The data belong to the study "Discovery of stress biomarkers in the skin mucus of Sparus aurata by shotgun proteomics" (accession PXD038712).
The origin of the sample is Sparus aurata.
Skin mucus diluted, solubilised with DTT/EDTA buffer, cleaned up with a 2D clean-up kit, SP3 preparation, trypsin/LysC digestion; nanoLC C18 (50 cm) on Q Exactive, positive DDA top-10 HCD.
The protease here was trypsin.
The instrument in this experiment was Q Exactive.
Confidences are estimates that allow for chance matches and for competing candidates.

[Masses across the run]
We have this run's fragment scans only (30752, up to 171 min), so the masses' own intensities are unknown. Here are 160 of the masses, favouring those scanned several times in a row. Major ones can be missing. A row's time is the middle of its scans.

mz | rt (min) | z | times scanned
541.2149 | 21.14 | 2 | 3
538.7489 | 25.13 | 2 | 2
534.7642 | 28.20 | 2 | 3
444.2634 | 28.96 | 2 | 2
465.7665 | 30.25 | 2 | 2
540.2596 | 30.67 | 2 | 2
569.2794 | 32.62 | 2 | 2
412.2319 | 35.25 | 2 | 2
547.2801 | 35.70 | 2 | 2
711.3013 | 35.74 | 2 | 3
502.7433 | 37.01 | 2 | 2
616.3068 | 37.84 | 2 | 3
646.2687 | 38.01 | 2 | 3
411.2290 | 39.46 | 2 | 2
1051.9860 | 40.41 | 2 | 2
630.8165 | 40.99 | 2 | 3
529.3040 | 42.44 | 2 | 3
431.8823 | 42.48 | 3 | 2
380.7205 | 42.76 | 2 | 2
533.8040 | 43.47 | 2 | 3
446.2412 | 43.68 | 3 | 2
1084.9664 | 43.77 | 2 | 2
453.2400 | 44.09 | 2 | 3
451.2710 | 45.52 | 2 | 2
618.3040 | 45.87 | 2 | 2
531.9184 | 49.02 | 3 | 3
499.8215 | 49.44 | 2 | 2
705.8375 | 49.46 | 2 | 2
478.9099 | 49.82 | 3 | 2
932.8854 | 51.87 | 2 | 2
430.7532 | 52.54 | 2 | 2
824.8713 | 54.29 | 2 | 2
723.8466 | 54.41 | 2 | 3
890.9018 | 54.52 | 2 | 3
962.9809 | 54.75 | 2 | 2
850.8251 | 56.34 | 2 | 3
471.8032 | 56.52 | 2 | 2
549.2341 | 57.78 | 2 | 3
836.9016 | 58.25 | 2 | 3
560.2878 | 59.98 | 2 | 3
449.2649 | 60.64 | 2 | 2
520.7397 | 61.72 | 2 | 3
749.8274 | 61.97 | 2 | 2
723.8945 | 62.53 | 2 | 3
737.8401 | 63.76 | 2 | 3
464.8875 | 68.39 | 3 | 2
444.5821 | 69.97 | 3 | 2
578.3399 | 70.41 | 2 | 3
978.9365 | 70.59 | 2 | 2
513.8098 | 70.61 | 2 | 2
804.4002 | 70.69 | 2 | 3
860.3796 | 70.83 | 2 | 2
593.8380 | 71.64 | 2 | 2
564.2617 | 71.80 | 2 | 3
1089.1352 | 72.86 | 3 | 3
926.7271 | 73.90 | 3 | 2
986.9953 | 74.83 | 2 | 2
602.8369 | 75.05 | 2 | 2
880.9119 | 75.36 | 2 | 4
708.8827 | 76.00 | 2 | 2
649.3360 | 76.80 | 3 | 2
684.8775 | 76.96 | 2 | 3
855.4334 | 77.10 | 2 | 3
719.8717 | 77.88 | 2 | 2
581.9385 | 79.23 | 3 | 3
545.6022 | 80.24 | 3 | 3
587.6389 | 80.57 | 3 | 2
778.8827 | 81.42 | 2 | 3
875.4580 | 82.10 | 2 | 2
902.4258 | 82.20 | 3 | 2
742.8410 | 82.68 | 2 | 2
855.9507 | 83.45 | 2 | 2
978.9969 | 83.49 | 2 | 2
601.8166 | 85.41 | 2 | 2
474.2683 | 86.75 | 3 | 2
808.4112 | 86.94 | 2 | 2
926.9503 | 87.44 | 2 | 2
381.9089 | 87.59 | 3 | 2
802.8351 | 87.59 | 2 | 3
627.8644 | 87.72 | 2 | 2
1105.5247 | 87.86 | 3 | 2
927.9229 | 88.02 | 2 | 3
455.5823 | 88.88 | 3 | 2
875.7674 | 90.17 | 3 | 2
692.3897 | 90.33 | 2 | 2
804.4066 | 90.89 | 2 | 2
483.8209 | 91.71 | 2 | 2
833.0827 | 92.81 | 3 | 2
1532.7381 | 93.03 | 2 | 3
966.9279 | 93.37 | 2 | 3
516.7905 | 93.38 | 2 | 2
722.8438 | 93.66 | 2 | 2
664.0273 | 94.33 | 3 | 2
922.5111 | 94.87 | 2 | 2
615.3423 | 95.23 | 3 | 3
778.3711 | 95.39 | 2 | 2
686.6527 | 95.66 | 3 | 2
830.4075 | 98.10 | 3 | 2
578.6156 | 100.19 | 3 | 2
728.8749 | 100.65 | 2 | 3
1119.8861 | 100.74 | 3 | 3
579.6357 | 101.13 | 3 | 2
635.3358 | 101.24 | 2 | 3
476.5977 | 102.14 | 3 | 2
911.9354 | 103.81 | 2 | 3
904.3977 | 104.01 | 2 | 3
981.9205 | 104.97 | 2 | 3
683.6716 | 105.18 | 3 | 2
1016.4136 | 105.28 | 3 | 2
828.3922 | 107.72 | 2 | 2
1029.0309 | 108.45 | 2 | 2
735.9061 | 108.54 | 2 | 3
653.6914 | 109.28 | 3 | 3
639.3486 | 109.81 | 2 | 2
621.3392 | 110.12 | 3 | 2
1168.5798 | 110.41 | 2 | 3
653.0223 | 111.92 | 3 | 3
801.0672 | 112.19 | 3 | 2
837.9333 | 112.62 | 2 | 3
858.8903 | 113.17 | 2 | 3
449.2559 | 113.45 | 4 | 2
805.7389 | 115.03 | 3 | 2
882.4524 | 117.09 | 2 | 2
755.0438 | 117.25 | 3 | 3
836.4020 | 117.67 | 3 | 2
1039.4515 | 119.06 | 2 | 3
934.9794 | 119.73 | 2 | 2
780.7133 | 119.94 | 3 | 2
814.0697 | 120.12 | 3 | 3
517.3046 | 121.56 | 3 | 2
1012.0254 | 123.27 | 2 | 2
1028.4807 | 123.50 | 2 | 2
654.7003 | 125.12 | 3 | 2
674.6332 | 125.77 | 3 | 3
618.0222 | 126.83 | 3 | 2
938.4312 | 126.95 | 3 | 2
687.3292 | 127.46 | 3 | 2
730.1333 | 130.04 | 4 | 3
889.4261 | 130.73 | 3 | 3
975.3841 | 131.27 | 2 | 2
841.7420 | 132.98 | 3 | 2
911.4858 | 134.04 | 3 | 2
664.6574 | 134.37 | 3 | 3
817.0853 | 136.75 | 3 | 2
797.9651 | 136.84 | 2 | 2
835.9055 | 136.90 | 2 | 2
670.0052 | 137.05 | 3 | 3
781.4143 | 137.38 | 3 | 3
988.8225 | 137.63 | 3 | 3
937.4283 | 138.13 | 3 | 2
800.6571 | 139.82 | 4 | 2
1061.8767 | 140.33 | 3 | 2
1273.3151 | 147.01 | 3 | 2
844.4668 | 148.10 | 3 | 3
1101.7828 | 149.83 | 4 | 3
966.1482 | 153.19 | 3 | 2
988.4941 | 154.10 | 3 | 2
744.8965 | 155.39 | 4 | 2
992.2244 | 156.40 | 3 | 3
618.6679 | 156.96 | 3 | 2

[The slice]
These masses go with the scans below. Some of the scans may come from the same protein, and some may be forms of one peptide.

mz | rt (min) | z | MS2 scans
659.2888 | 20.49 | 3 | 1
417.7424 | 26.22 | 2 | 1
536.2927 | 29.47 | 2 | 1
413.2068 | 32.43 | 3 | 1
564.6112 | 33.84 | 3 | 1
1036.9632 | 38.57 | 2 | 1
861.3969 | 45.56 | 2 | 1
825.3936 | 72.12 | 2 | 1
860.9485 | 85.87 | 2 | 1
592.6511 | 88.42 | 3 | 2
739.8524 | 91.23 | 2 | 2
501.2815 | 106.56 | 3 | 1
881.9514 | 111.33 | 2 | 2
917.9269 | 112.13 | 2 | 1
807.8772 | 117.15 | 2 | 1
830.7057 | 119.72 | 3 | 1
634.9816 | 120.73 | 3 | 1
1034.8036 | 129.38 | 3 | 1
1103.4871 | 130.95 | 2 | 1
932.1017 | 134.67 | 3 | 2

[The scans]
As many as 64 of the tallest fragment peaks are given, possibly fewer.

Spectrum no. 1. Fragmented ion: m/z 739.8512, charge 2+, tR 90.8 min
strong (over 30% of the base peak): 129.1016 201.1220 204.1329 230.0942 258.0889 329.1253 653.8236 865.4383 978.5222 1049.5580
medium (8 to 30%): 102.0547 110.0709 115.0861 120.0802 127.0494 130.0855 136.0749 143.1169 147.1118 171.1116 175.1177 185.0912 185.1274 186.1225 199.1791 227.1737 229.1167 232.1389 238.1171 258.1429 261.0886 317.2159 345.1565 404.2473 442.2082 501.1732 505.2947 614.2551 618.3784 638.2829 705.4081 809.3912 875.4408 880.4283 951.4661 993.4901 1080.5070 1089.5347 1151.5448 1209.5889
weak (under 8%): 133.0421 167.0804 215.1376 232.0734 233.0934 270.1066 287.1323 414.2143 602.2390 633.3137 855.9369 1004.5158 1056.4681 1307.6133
Best match: GDPC(+57.02)ALC(+57.02)SLTSIGK (99%)
Source protein: Macrophage migration inhibitory factor (MIF, A0A671UYP2)
Peak identities:
653.8236	y12(2+)
258.0889	internal PC(+57.02)
204.1329	y2
865.4383	y8
1049.5580	y10
978.5222	y9
329.1253	internal PC(+57.02)A
230.0942	internal PC(+57.02)-28
129.1016	y1-18
201.1220	internal SL
404.2473	y4
705.4081	y7
505.2947	y5
501.1732	b5
147.1118	y1
1209.5889	y11
317.2159	y3
442.2082	internal PC(+57.02)AL
171.1116	internal IG
614.2551	b6
130.0855	y1-17
186.1225	y2-18
143.1169	internal IG-28
258.1429	internal SIG
345.1565	internal C(+57.02)AL
618.3784	y6
185.1274	internal AL
133.0421	immonium C(cam)
232.0734	internal C(+57.02)A
602.2390	internal PC(+57.02)ALC(+57.02)
215.1376	internal LT
270.1066	b3

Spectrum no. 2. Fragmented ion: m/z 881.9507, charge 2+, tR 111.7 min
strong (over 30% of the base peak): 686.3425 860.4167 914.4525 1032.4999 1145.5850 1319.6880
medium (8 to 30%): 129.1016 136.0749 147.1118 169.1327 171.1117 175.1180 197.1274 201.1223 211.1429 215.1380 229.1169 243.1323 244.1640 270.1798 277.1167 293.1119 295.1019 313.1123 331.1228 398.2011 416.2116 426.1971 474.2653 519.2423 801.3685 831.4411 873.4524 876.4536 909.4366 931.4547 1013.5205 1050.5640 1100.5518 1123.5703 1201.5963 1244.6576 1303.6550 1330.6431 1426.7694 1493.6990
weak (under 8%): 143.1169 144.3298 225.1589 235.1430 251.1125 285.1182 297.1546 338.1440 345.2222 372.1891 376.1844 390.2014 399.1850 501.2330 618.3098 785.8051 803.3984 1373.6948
Best match: ELFEVITAGNVQEASR (99%)
Source protein: Ankyrin repeat and MYND domain-containing protein 2 (ANKMY2, A0A671USC8)
Peak identities:
1032.4999	y10
860.4167	y8
1145.5850	y11
931.4547	y9
243.1323	b2
175.1180	y1
1244.6576	y12
519.2423	b4
215.1380	a2
618.3098	b5
376.1844	internal FEV
501.2330	b4-18
1373.6948	y13
390.2014	b3
803.3984	y7
372.1891	b3-18

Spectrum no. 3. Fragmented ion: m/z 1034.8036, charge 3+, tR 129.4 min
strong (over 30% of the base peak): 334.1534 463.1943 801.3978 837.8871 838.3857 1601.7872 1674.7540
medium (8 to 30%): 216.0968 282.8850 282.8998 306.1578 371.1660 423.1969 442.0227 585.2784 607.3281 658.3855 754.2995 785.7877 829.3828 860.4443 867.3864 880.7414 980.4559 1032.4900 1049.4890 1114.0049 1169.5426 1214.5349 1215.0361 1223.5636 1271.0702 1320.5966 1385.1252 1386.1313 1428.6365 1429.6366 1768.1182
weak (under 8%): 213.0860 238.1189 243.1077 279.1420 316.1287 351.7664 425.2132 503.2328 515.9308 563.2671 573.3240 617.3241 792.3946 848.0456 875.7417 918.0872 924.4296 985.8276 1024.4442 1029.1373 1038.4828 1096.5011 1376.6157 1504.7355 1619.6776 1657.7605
Best match: FWEVISDEHGIDPSGTYHGDSDLQLER (90%)
Source protein: Tubulin/FtsZ GTPase domain-containing protein (A0A671XM15)
Peak identities:
1674.7540	y15
838.3857	y15(2+)+i
334.1534	b2
463.1943	b3
837.8871	y15(2+)
1215.0361	y22(2+)+i
1271.0702	y23(2+)
306.1578	a2
1032.4900	y9
658.3855	y5
860.4443	y7
1169.5426	y10
1214.5349	y22(2+)
980.4559	y18(2+)
1429.6366	b12+i
1428.6365	b12
585.2784	y10(2+)
880.7414	y24(3+)
423.1969	internal HGID
1385.1252	y25(2+)
1320.5966	y24(2+)
1376.6157	y25-17(2+)
316.1287	internal WE
213.0860	internal DP

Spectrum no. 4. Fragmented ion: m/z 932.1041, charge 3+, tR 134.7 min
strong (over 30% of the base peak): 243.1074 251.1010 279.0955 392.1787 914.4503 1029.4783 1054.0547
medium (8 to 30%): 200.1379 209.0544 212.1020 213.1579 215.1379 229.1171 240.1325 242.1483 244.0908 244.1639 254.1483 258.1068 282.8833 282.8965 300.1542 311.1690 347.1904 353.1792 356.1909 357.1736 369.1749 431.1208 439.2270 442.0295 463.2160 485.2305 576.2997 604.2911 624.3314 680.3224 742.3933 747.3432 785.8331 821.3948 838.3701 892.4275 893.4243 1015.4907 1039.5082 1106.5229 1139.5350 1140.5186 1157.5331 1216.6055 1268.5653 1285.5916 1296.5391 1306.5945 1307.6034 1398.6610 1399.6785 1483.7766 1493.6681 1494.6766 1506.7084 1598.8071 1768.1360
Best match: unassigned

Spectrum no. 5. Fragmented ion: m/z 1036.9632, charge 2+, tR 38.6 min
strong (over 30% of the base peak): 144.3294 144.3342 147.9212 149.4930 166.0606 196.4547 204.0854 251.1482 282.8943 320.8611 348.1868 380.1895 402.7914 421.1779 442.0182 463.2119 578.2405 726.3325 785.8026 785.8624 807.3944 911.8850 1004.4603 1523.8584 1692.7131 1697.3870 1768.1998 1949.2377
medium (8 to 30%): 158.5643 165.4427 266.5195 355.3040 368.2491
Best match: no confident match

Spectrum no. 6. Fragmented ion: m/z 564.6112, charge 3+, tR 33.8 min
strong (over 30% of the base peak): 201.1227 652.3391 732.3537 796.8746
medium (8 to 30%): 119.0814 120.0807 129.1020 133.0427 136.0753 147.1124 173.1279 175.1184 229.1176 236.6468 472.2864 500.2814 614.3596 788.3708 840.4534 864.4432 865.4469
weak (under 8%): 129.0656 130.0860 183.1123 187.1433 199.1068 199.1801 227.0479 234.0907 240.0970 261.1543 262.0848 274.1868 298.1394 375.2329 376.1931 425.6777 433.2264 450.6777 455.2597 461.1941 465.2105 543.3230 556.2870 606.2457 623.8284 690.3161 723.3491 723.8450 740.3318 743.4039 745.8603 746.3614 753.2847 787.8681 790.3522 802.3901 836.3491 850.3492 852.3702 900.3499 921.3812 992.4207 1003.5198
Best match: VEC(+57.02)GSRYPEAAPTVR (99%)
Source protein: Ubiquitin-conjugating enzyme E2 variant 2 (UBE2V2, A0A671UKY6)
Peak identities:
732.3537	y13(2+)
201.1227	a2
652.3391	y12(2+)
796.8746	y14(2+)
472.2864	y4
229.1176	b2
175.1184	y1
614.3596	y6
840.4534	y8
133.0427	immonium C(cam)
236.6468	y4(2+)
136.0753	immonium Y
788.3708	y14-18(2+)+i
787.8681	y14-18(2+)
543.3230	y5
723.8450	y13-17(2+)
455.2597	y4-17
461.1941	internal C(+57.02)GSR
623.8284	y11(2+)
1003.5198	y9
723.3491	y13-18(2+)
199.1068	internal PT
852.3702	b7
375.2329	y3
743.4039	y7
298.1394	internal PEA
274.1868	y2

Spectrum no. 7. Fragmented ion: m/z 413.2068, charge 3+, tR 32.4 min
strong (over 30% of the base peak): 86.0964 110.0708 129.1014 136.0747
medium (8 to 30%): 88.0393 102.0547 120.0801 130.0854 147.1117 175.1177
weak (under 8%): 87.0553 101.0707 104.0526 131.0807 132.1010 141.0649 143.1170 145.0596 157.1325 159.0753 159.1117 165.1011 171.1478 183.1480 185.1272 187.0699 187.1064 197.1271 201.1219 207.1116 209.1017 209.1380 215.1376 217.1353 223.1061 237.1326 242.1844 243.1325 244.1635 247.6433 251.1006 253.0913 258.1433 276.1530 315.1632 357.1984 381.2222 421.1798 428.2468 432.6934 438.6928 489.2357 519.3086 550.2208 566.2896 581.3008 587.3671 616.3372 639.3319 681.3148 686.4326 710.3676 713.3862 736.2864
Best match: LKADEPAHDEL (80%)
Source protein: peptidylprolyl isomerase (FKBP9, A0A671TH76), if the peptide is right
Peak identities:
86.0964	immonium L/I
110.0708	immonium H
102.0547	immonium E
88.0393	immonium D
132.1010	y1
421.1798	internal PAHD
242.1844	b2
550.2208	internal PAHDE
428.2468	b4
243.1325	y2-18
681.3148	y6
315.1632	internal KAD
489.2357	b9(2+)

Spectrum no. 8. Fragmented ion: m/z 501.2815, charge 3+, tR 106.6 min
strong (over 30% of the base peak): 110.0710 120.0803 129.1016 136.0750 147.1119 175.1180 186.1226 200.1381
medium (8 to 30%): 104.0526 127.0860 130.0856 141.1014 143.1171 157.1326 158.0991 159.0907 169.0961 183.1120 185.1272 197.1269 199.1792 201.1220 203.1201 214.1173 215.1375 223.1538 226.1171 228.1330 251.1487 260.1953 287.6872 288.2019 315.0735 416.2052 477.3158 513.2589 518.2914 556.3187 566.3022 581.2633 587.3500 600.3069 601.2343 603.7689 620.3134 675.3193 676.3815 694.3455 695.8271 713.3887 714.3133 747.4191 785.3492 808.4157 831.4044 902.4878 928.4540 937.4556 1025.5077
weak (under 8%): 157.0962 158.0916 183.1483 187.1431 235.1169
Best match: HLIIPPHLGYGER (99%)
Source protein: peptidylprolyl isomerase (FKBP9, A0A671TH76)
Peak identities:
110.0710	immonium H
136.0750	immonium Y
175.1180	y1
477.3158	b4
251.1487	b2
581.2633	y5
513.2589	y9(2+)
223.1538	a2
694.3455	y6
928.4540	y8
831.4044	y7
287.6872	b5(2+)
1025.5077	y9
416.2052	y7(2+)
158.0916	y1-17

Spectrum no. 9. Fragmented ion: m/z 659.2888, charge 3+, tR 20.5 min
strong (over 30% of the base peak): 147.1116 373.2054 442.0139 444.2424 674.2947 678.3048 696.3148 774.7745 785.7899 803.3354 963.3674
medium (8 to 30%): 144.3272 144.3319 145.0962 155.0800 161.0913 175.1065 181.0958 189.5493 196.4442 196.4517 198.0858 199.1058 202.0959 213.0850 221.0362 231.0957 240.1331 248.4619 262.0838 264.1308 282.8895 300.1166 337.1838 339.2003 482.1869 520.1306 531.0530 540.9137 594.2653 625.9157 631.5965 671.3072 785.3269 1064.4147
Best match: EEEKPTPTTC(+57.02)EDDAPEK (90%)
Source protein: DnaJ homolog subfamily C member 21 (DNAJC21, A0A671X8T3)
Peak identities:
373.2054	y3
674.2947	y6
696.3148	b6-18
803.3354	y7
963.3674	y8
444.2424	y4
147.1116	y1
199.1058	internal PT
1064.4147	y9
231.0957	a2
181.0958	internal PT-18
785.3269	y7-18
520.1306	internal C(+57.02)EDD
482.1869	y8(2+)
262.0838	internal TC(+57.02)

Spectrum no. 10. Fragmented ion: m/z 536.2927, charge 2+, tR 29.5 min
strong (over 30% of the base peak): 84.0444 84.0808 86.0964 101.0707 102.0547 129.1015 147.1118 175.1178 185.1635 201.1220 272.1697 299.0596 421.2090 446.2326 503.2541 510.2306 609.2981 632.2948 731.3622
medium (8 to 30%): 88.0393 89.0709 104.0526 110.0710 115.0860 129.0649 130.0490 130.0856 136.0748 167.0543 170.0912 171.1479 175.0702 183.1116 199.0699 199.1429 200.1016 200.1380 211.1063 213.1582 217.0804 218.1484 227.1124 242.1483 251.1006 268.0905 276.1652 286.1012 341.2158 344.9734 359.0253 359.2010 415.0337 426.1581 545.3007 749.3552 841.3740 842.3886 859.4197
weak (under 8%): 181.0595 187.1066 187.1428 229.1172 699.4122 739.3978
Best match: VLQVEGSPSR (99%)
Source protein: MALT paracaspase 1 (malt1, A0A671UHD1)
Peak identities:
86.0964	immonium L/I
101.0707	immonium Q
185.1635	a2
731.3622	y7
632.2948	y6
503.2541	y5
175.1178	y1
421.2090	y8-18(2+)
84.0444	immonium E-18
102.0547	immonium E
446.2326	y4
859.4197	y8
341.2158	b3
213.1582	b2
359.2010	y3
842.3886	y8-17

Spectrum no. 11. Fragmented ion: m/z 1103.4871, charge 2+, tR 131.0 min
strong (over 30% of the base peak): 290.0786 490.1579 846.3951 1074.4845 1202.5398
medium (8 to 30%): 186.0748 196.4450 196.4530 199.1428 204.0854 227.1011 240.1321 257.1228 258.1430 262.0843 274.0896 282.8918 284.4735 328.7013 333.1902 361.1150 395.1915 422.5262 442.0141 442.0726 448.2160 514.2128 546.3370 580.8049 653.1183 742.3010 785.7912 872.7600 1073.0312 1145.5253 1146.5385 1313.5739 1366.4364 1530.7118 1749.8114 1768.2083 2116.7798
Best match: C(+57.02)EAEWSLQGAPMPDSVDWK (99%)
Source protein: P1, F-box associated domain containing (nccrp1, A0A671WR23)
Peak identities:
1074.4845	y9
846.3951	y7
1202.5398	y11
290.0786	b2
490.1579	b4
361.1150	b3
333.1902	y2
1313.5739	y12-17
514.2128	internal PDSVD
448.2160	y3
1530.7118	y14
1145.5253	y10
257.1228	internal QGA
262.0843	a2

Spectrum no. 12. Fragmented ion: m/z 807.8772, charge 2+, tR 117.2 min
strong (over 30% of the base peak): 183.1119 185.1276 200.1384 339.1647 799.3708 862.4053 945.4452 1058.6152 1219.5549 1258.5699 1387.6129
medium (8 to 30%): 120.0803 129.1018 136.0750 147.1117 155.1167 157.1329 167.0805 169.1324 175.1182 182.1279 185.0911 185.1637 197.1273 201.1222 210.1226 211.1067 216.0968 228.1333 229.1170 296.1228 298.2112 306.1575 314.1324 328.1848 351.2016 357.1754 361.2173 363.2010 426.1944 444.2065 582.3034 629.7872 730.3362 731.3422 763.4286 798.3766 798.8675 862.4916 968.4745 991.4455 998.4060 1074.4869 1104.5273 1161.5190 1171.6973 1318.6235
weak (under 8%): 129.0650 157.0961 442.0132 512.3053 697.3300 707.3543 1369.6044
Best match: QVEPSEFTDYIMR (99%)
Source protein: peptidylprolyl isomerase (FKBP9, A0A671TH76)
Peak identities:
1258.5699	y10
200.1384	a2
339.1647	b3-18
799.3708	parent-18(2+)+i
945.4452	y7
1387.6129	y11
228.1333	b2
201.1222	internal VE-28
229.1170	internal VE
582.3034	y4
175.1182	y1
798.8675	parent-18(2+)
210.1226	b2-18
798.3766	y6
629.7872	y10(2+)
120.0803	immonium F
1161.5190	y9
136.0750	immonium Y
211.1067	b2-17
357.1754	b3
1074.4869	y8
185.0911	internal PS
296.1228	internal EPS-18
306.1575	y2
314.1324	internal EPS
167.0805	internal PS-18
697.3300	y5
1369.6044	y11-18
157.0961	internal PS-28
Further peaks fit a co-eluting peptide: ALLVDLEPGTMDSVR, 2+, precursor 808.42. Ions: b2 185.1276, b3 298.2112, y3 361.2173, b5 512.3053, y8 862.4053, y9 991.4455, y10 1104.5273, y11 1219.5549, y12 1318.6235

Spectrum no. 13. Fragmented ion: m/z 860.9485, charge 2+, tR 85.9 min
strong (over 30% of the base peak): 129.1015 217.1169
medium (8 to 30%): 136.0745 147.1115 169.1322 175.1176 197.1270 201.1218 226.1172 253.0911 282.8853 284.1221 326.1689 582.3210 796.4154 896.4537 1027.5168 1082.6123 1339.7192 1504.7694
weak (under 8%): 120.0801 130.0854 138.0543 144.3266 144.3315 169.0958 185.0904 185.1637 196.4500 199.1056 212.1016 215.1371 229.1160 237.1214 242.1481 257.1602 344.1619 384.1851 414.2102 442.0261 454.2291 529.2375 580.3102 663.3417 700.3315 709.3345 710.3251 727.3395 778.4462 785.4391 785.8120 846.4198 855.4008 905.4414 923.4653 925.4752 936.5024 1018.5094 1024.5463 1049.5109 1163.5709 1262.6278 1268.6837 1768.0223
Best match: GAKPEVPVM(+15.99)PQGTPVPT (70%)
Source protein: DNA-(apurinic or apyrimidinic site) lyase (rps3, A0A671UC86), if the peptide is right
Peak identities:
217.1169	y2
1504.7694	b15
582.3210	b6
326.1689	internal PEV
796.4154	y8
344.1619	internal PVM(+15.99)
778.4462	b8
925.4752	b9
384.1851	internal PQGT
257.1602	b3
199.1056	y2-18

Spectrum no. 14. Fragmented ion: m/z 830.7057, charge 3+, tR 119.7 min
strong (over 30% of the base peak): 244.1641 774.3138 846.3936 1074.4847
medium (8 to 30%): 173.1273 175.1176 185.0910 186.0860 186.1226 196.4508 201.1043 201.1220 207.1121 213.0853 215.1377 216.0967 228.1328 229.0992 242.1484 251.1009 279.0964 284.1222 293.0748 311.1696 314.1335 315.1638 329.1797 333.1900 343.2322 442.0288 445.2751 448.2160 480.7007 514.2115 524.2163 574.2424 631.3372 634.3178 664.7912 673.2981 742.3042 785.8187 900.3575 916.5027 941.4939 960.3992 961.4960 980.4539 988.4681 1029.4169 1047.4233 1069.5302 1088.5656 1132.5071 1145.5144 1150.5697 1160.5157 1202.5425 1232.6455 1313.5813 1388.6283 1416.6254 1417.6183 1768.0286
Compared with scan 11, this peptide measures about 284.14 Da heavier. The peaks in common include that scan's y2, y3, y7, y9, y10 and y11.
Best match: QRC(+57.02)EAEWSLQGAPMPDSVDWK (90%)
Source protein: P1, F-box associated domain containing (nccrp1, A0A671WR23)
Peak identities:
1074.4847	y9
846.3936	y7
774.3138	b6
1047.4233	b8
1202.5425	y11
514.2115	internal PDSVD
673.2981	b11(2+)
1160.5157	b9
1029.4169	b8-18
173.1273	internal SL-28
524.2163	b8(2+)
311.1696	internal SLQ-18
201.1220	internal SL
329.1797	internal SLQ
333.1900	y2
213.0853	internal PD
314.1335	b5-18(2+)
201.1043	internal PM-28
1417.6183	b12+i
1313.5813	y12-17
1388.6283	a12
448.2160	y3
242.1484	internal LQ
634.3178	y5
1416.6254	b12
574.2424	b4
186.0860	internal QG
216.0967	y3-17(2+)
185.0910	internal PD-28
960.3992	b7
1132.5071	a9
229.0992	internal PM
1145.5144	y10
480.7007	b7(2+)

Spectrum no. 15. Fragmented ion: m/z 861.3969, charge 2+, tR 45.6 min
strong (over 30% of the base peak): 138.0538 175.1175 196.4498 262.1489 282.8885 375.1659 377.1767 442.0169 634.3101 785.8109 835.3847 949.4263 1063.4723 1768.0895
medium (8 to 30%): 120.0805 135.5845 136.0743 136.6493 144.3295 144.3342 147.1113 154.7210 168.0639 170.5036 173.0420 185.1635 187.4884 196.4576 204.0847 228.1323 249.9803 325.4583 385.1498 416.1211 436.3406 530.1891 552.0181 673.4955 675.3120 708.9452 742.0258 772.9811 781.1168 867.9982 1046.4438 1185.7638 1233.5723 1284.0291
Best match: INM(+15.99)NGINNSNGTVDSR (99%)
Source protein: Ubiquitin-conjugating enzyme E2 variant 2 (UBE2V2, A0A671UKY6)
Peak identities:
262.1489	y2
1063.4723	y10
175.1175	y1
835.3847	y8
634.3101	y6
377.1767	y3
949.4263	y9
375.1659	b3
1233.5723	y12
1046.4438	y10-17
228.1323	b2

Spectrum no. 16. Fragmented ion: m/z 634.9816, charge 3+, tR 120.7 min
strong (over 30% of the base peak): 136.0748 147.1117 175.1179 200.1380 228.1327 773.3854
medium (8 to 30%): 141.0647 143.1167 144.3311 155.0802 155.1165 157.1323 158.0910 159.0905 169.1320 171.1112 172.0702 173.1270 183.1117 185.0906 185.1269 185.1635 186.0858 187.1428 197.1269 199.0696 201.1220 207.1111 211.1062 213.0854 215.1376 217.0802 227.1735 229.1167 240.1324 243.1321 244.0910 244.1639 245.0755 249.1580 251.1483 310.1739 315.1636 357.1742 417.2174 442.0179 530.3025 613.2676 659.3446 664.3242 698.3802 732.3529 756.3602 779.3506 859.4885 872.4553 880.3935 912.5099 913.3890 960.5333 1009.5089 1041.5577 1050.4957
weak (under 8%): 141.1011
Best match: NLDEFLGNQVNELQNR (99%)
Source protein: Uncharacterized protein (myo9b, A0A671YW49)
Peak identities:
200.1380	a2
773.3854	y6
228.1327	b2
175.1179	y1
872.4553	y7
530.3025	y4
211.1062	b2-17
756.3602	y6-17
659.3446	y5
357.1742	internal NEL
315.1636	a3
732.3529	b6
158.0910	y1-17
417.2174	y3

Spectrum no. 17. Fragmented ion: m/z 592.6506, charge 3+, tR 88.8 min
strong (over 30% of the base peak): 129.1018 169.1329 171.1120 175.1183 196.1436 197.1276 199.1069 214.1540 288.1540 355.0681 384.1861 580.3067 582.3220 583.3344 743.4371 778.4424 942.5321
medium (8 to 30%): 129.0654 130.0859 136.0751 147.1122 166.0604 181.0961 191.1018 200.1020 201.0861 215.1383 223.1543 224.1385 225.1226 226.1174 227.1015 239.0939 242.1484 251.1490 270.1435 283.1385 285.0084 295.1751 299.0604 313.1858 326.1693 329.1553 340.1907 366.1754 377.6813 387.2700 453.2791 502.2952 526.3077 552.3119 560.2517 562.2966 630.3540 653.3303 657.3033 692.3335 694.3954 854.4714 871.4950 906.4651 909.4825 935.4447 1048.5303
Best match: GAKPEVPVMPQGTPVPTA (90%)
Source protein: DNA-(apurinic or apyrimidinic site) lyase (rps3, A0A671UC86)
Peak identities:
288.1540	y3
582.3220	b6
778.4424	b8
909.4825	b9
270.1435	y3-18
191.1018	y2
340.1907	b7(2+)
129.0654	b2

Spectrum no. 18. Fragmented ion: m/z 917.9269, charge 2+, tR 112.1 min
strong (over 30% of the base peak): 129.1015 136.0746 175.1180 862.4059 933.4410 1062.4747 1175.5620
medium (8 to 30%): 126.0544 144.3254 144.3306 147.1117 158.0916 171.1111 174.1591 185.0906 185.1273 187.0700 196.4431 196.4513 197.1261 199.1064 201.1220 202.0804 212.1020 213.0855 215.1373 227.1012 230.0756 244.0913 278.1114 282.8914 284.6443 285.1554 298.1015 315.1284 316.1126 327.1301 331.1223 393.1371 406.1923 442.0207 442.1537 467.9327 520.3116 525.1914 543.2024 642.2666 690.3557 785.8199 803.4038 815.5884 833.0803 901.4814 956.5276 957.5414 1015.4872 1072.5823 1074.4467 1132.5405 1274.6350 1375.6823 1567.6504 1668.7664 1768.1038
Best match: SGGEETVLEAGDC(+57.02)ILER (99%)
Source protein: Uncharacterized protein (myo9b, A0A671YW49)
Peak identities:
1175.5620	y10
1062.4747	y9
862.4059	y7
933.4410	y8
175.1180	y1
244.0913	internal GGE
690.3557	y5
1375.6823	y12
1274.6350	y11
543.2024	b6-18
642.2666	b7-18
316.1126	internal GEE
331.1223	b4
298.1015	internal GEE-18
158.0916	y1-17
202.0804	b3
442.1537	b5-18

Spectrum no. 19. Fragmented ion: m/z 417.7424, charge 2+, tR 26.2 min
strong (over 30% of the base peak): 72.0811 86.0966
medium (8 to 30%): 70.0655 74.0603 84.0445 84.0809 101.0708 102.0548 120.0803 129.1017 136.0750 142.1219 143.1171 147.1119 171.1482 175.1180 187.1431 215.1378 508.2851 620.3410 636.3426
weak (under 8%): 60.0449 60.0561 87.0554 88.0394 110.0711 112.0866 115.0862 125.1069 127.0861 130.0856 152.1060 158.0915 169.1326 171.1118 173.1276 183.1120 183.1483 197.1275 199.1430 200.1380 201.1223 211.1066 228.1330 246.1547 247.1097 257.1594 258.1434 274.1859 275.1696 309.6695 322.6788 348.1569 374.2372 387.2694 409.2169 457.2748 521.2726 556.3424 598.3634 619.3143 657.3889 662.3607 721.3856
Best match: VVQVYAR (90%)
Source protein: Uncharacterized protein (myo9b, A0A671YW49)
Peak identities:
72.0811	immonium V
171.1482	a2
636.3426	y5
84.0445	immonium Q-17
101.0708	immonium Q
175.1180	y1
136.0750	immonium Y
508.2851	y4
199.1430	b2
409.2169	y3
619.3143	y5-17
246.1547	y2
112.0866	immonium R-17
158.0915	y1-17

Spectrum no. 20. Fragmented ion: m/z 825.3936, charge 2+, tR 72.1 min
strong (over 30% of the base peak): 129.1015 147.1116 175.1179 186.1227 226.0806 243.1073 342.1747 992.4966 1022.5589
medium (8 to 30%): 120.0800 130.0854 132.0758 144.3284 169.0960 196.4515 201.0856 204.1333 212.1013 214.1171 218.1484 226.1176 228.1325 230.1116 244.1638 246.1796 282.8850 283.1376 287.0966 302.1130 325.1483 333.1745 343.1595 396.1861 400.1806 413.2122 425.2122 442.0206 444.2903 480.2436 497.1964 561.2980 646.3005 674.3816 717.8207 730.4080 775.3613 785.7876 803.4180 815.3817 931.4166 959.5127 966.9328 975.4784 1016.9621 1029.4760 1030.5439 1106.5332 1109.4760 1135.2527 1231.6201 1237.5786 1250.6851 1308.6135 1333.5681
Best match: no peptide assigned

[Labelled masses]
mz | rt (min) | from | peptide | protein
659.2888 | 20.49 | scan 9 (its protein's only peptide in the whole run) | EEEKPTPTTC(+57.02)EDDAPEK | DNAJC21 (rests on one peptide)
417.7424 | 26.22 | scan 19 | VVQVYAR | myo9b
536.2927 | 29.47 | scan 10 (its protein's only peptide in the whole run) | VLQVEGSPSR | malt1 (rests on one peptide)
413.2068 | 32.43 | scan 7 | LKADEPAHDEL (uncertain) | FKBP9, if the peptide is right
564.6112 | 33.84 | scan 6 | VEC(+57.02)GSRYPEAAPTVR | UBE2V2
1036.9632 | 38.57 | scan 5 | not assigned | -
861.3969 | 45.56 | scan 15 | INM(+15.99)NGINNSNGTVDSR | UBE2V2
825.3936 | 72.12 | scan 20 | not assigned | -
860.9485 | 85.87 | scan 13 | GAKPEVPVM(+15.99)PQGTPVPT (uncertain) | rps3, if the peptide is right
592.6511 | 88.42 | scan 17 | GAKPEVPVMPQGTPVPTA | rps3
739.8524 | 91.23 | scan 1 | GDPC(+57.02)ALC(+57.02)SLTSIGK | MIF
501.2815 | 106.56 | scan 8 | HLIIPPHLGYGER | FKBP9
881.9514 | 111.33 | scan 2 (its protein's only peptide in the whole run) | ELFEVITAGNVQEASR | ANKMY2 (rests on one peptide)
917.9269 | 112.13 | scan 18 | SGGEETVLEAGDC(+57.02)ILER | myo9b
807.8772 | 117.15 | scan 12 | QVEPSEFTDYIMR | FKBP9
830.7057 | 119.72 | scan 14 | QRC(+57.02)EAEWSLQGAPMPDSVDWK | nccrp1
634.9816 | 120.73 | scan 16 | NLDEFLGNQVNELQNR | myo9b
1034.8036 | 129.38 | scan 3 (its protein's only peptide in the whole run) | FWEVISDEHGIDPSGTYHGDSDLQLER | Tubulin/FtsZ GTPase domain-containing protein (A0A671XM15) (rests on one peptide)
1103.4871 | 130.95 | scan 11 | C(+57.02)EAEWSLQGAPMPDSVDWK | nccrp1
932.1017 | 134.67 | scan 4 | not assigned | -

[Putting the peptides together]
- Scans 6 and 15: 2 peptides of Ubiquitin-conjugating enzyme E2 variant 2 (UBE2V2, A0A671UKY6). These scans cover residues 71-85 and 90-105 of its 149 residues.
- Scans 8 and 12: 2 peptides of peptidylprolyl isomerase (FKBP9, A0A671TH76). These scans cover residues 490-502 and 550-562 of its 613 residues. Scan 7 may belong here too.
- Scans 11 and 14: 2 peptides of P1, F-box associated domain containing (nccrp1, A0A671WR23). These scans cover residues 8-28 of its 233 residues.
- Scans 16, 18 and 19: 3 peptides of Uncharacterized protein (myo9b, A0A671YW49). These scans cover residues 18-24, 70-86 and 1205-1220 of its 1713 residues.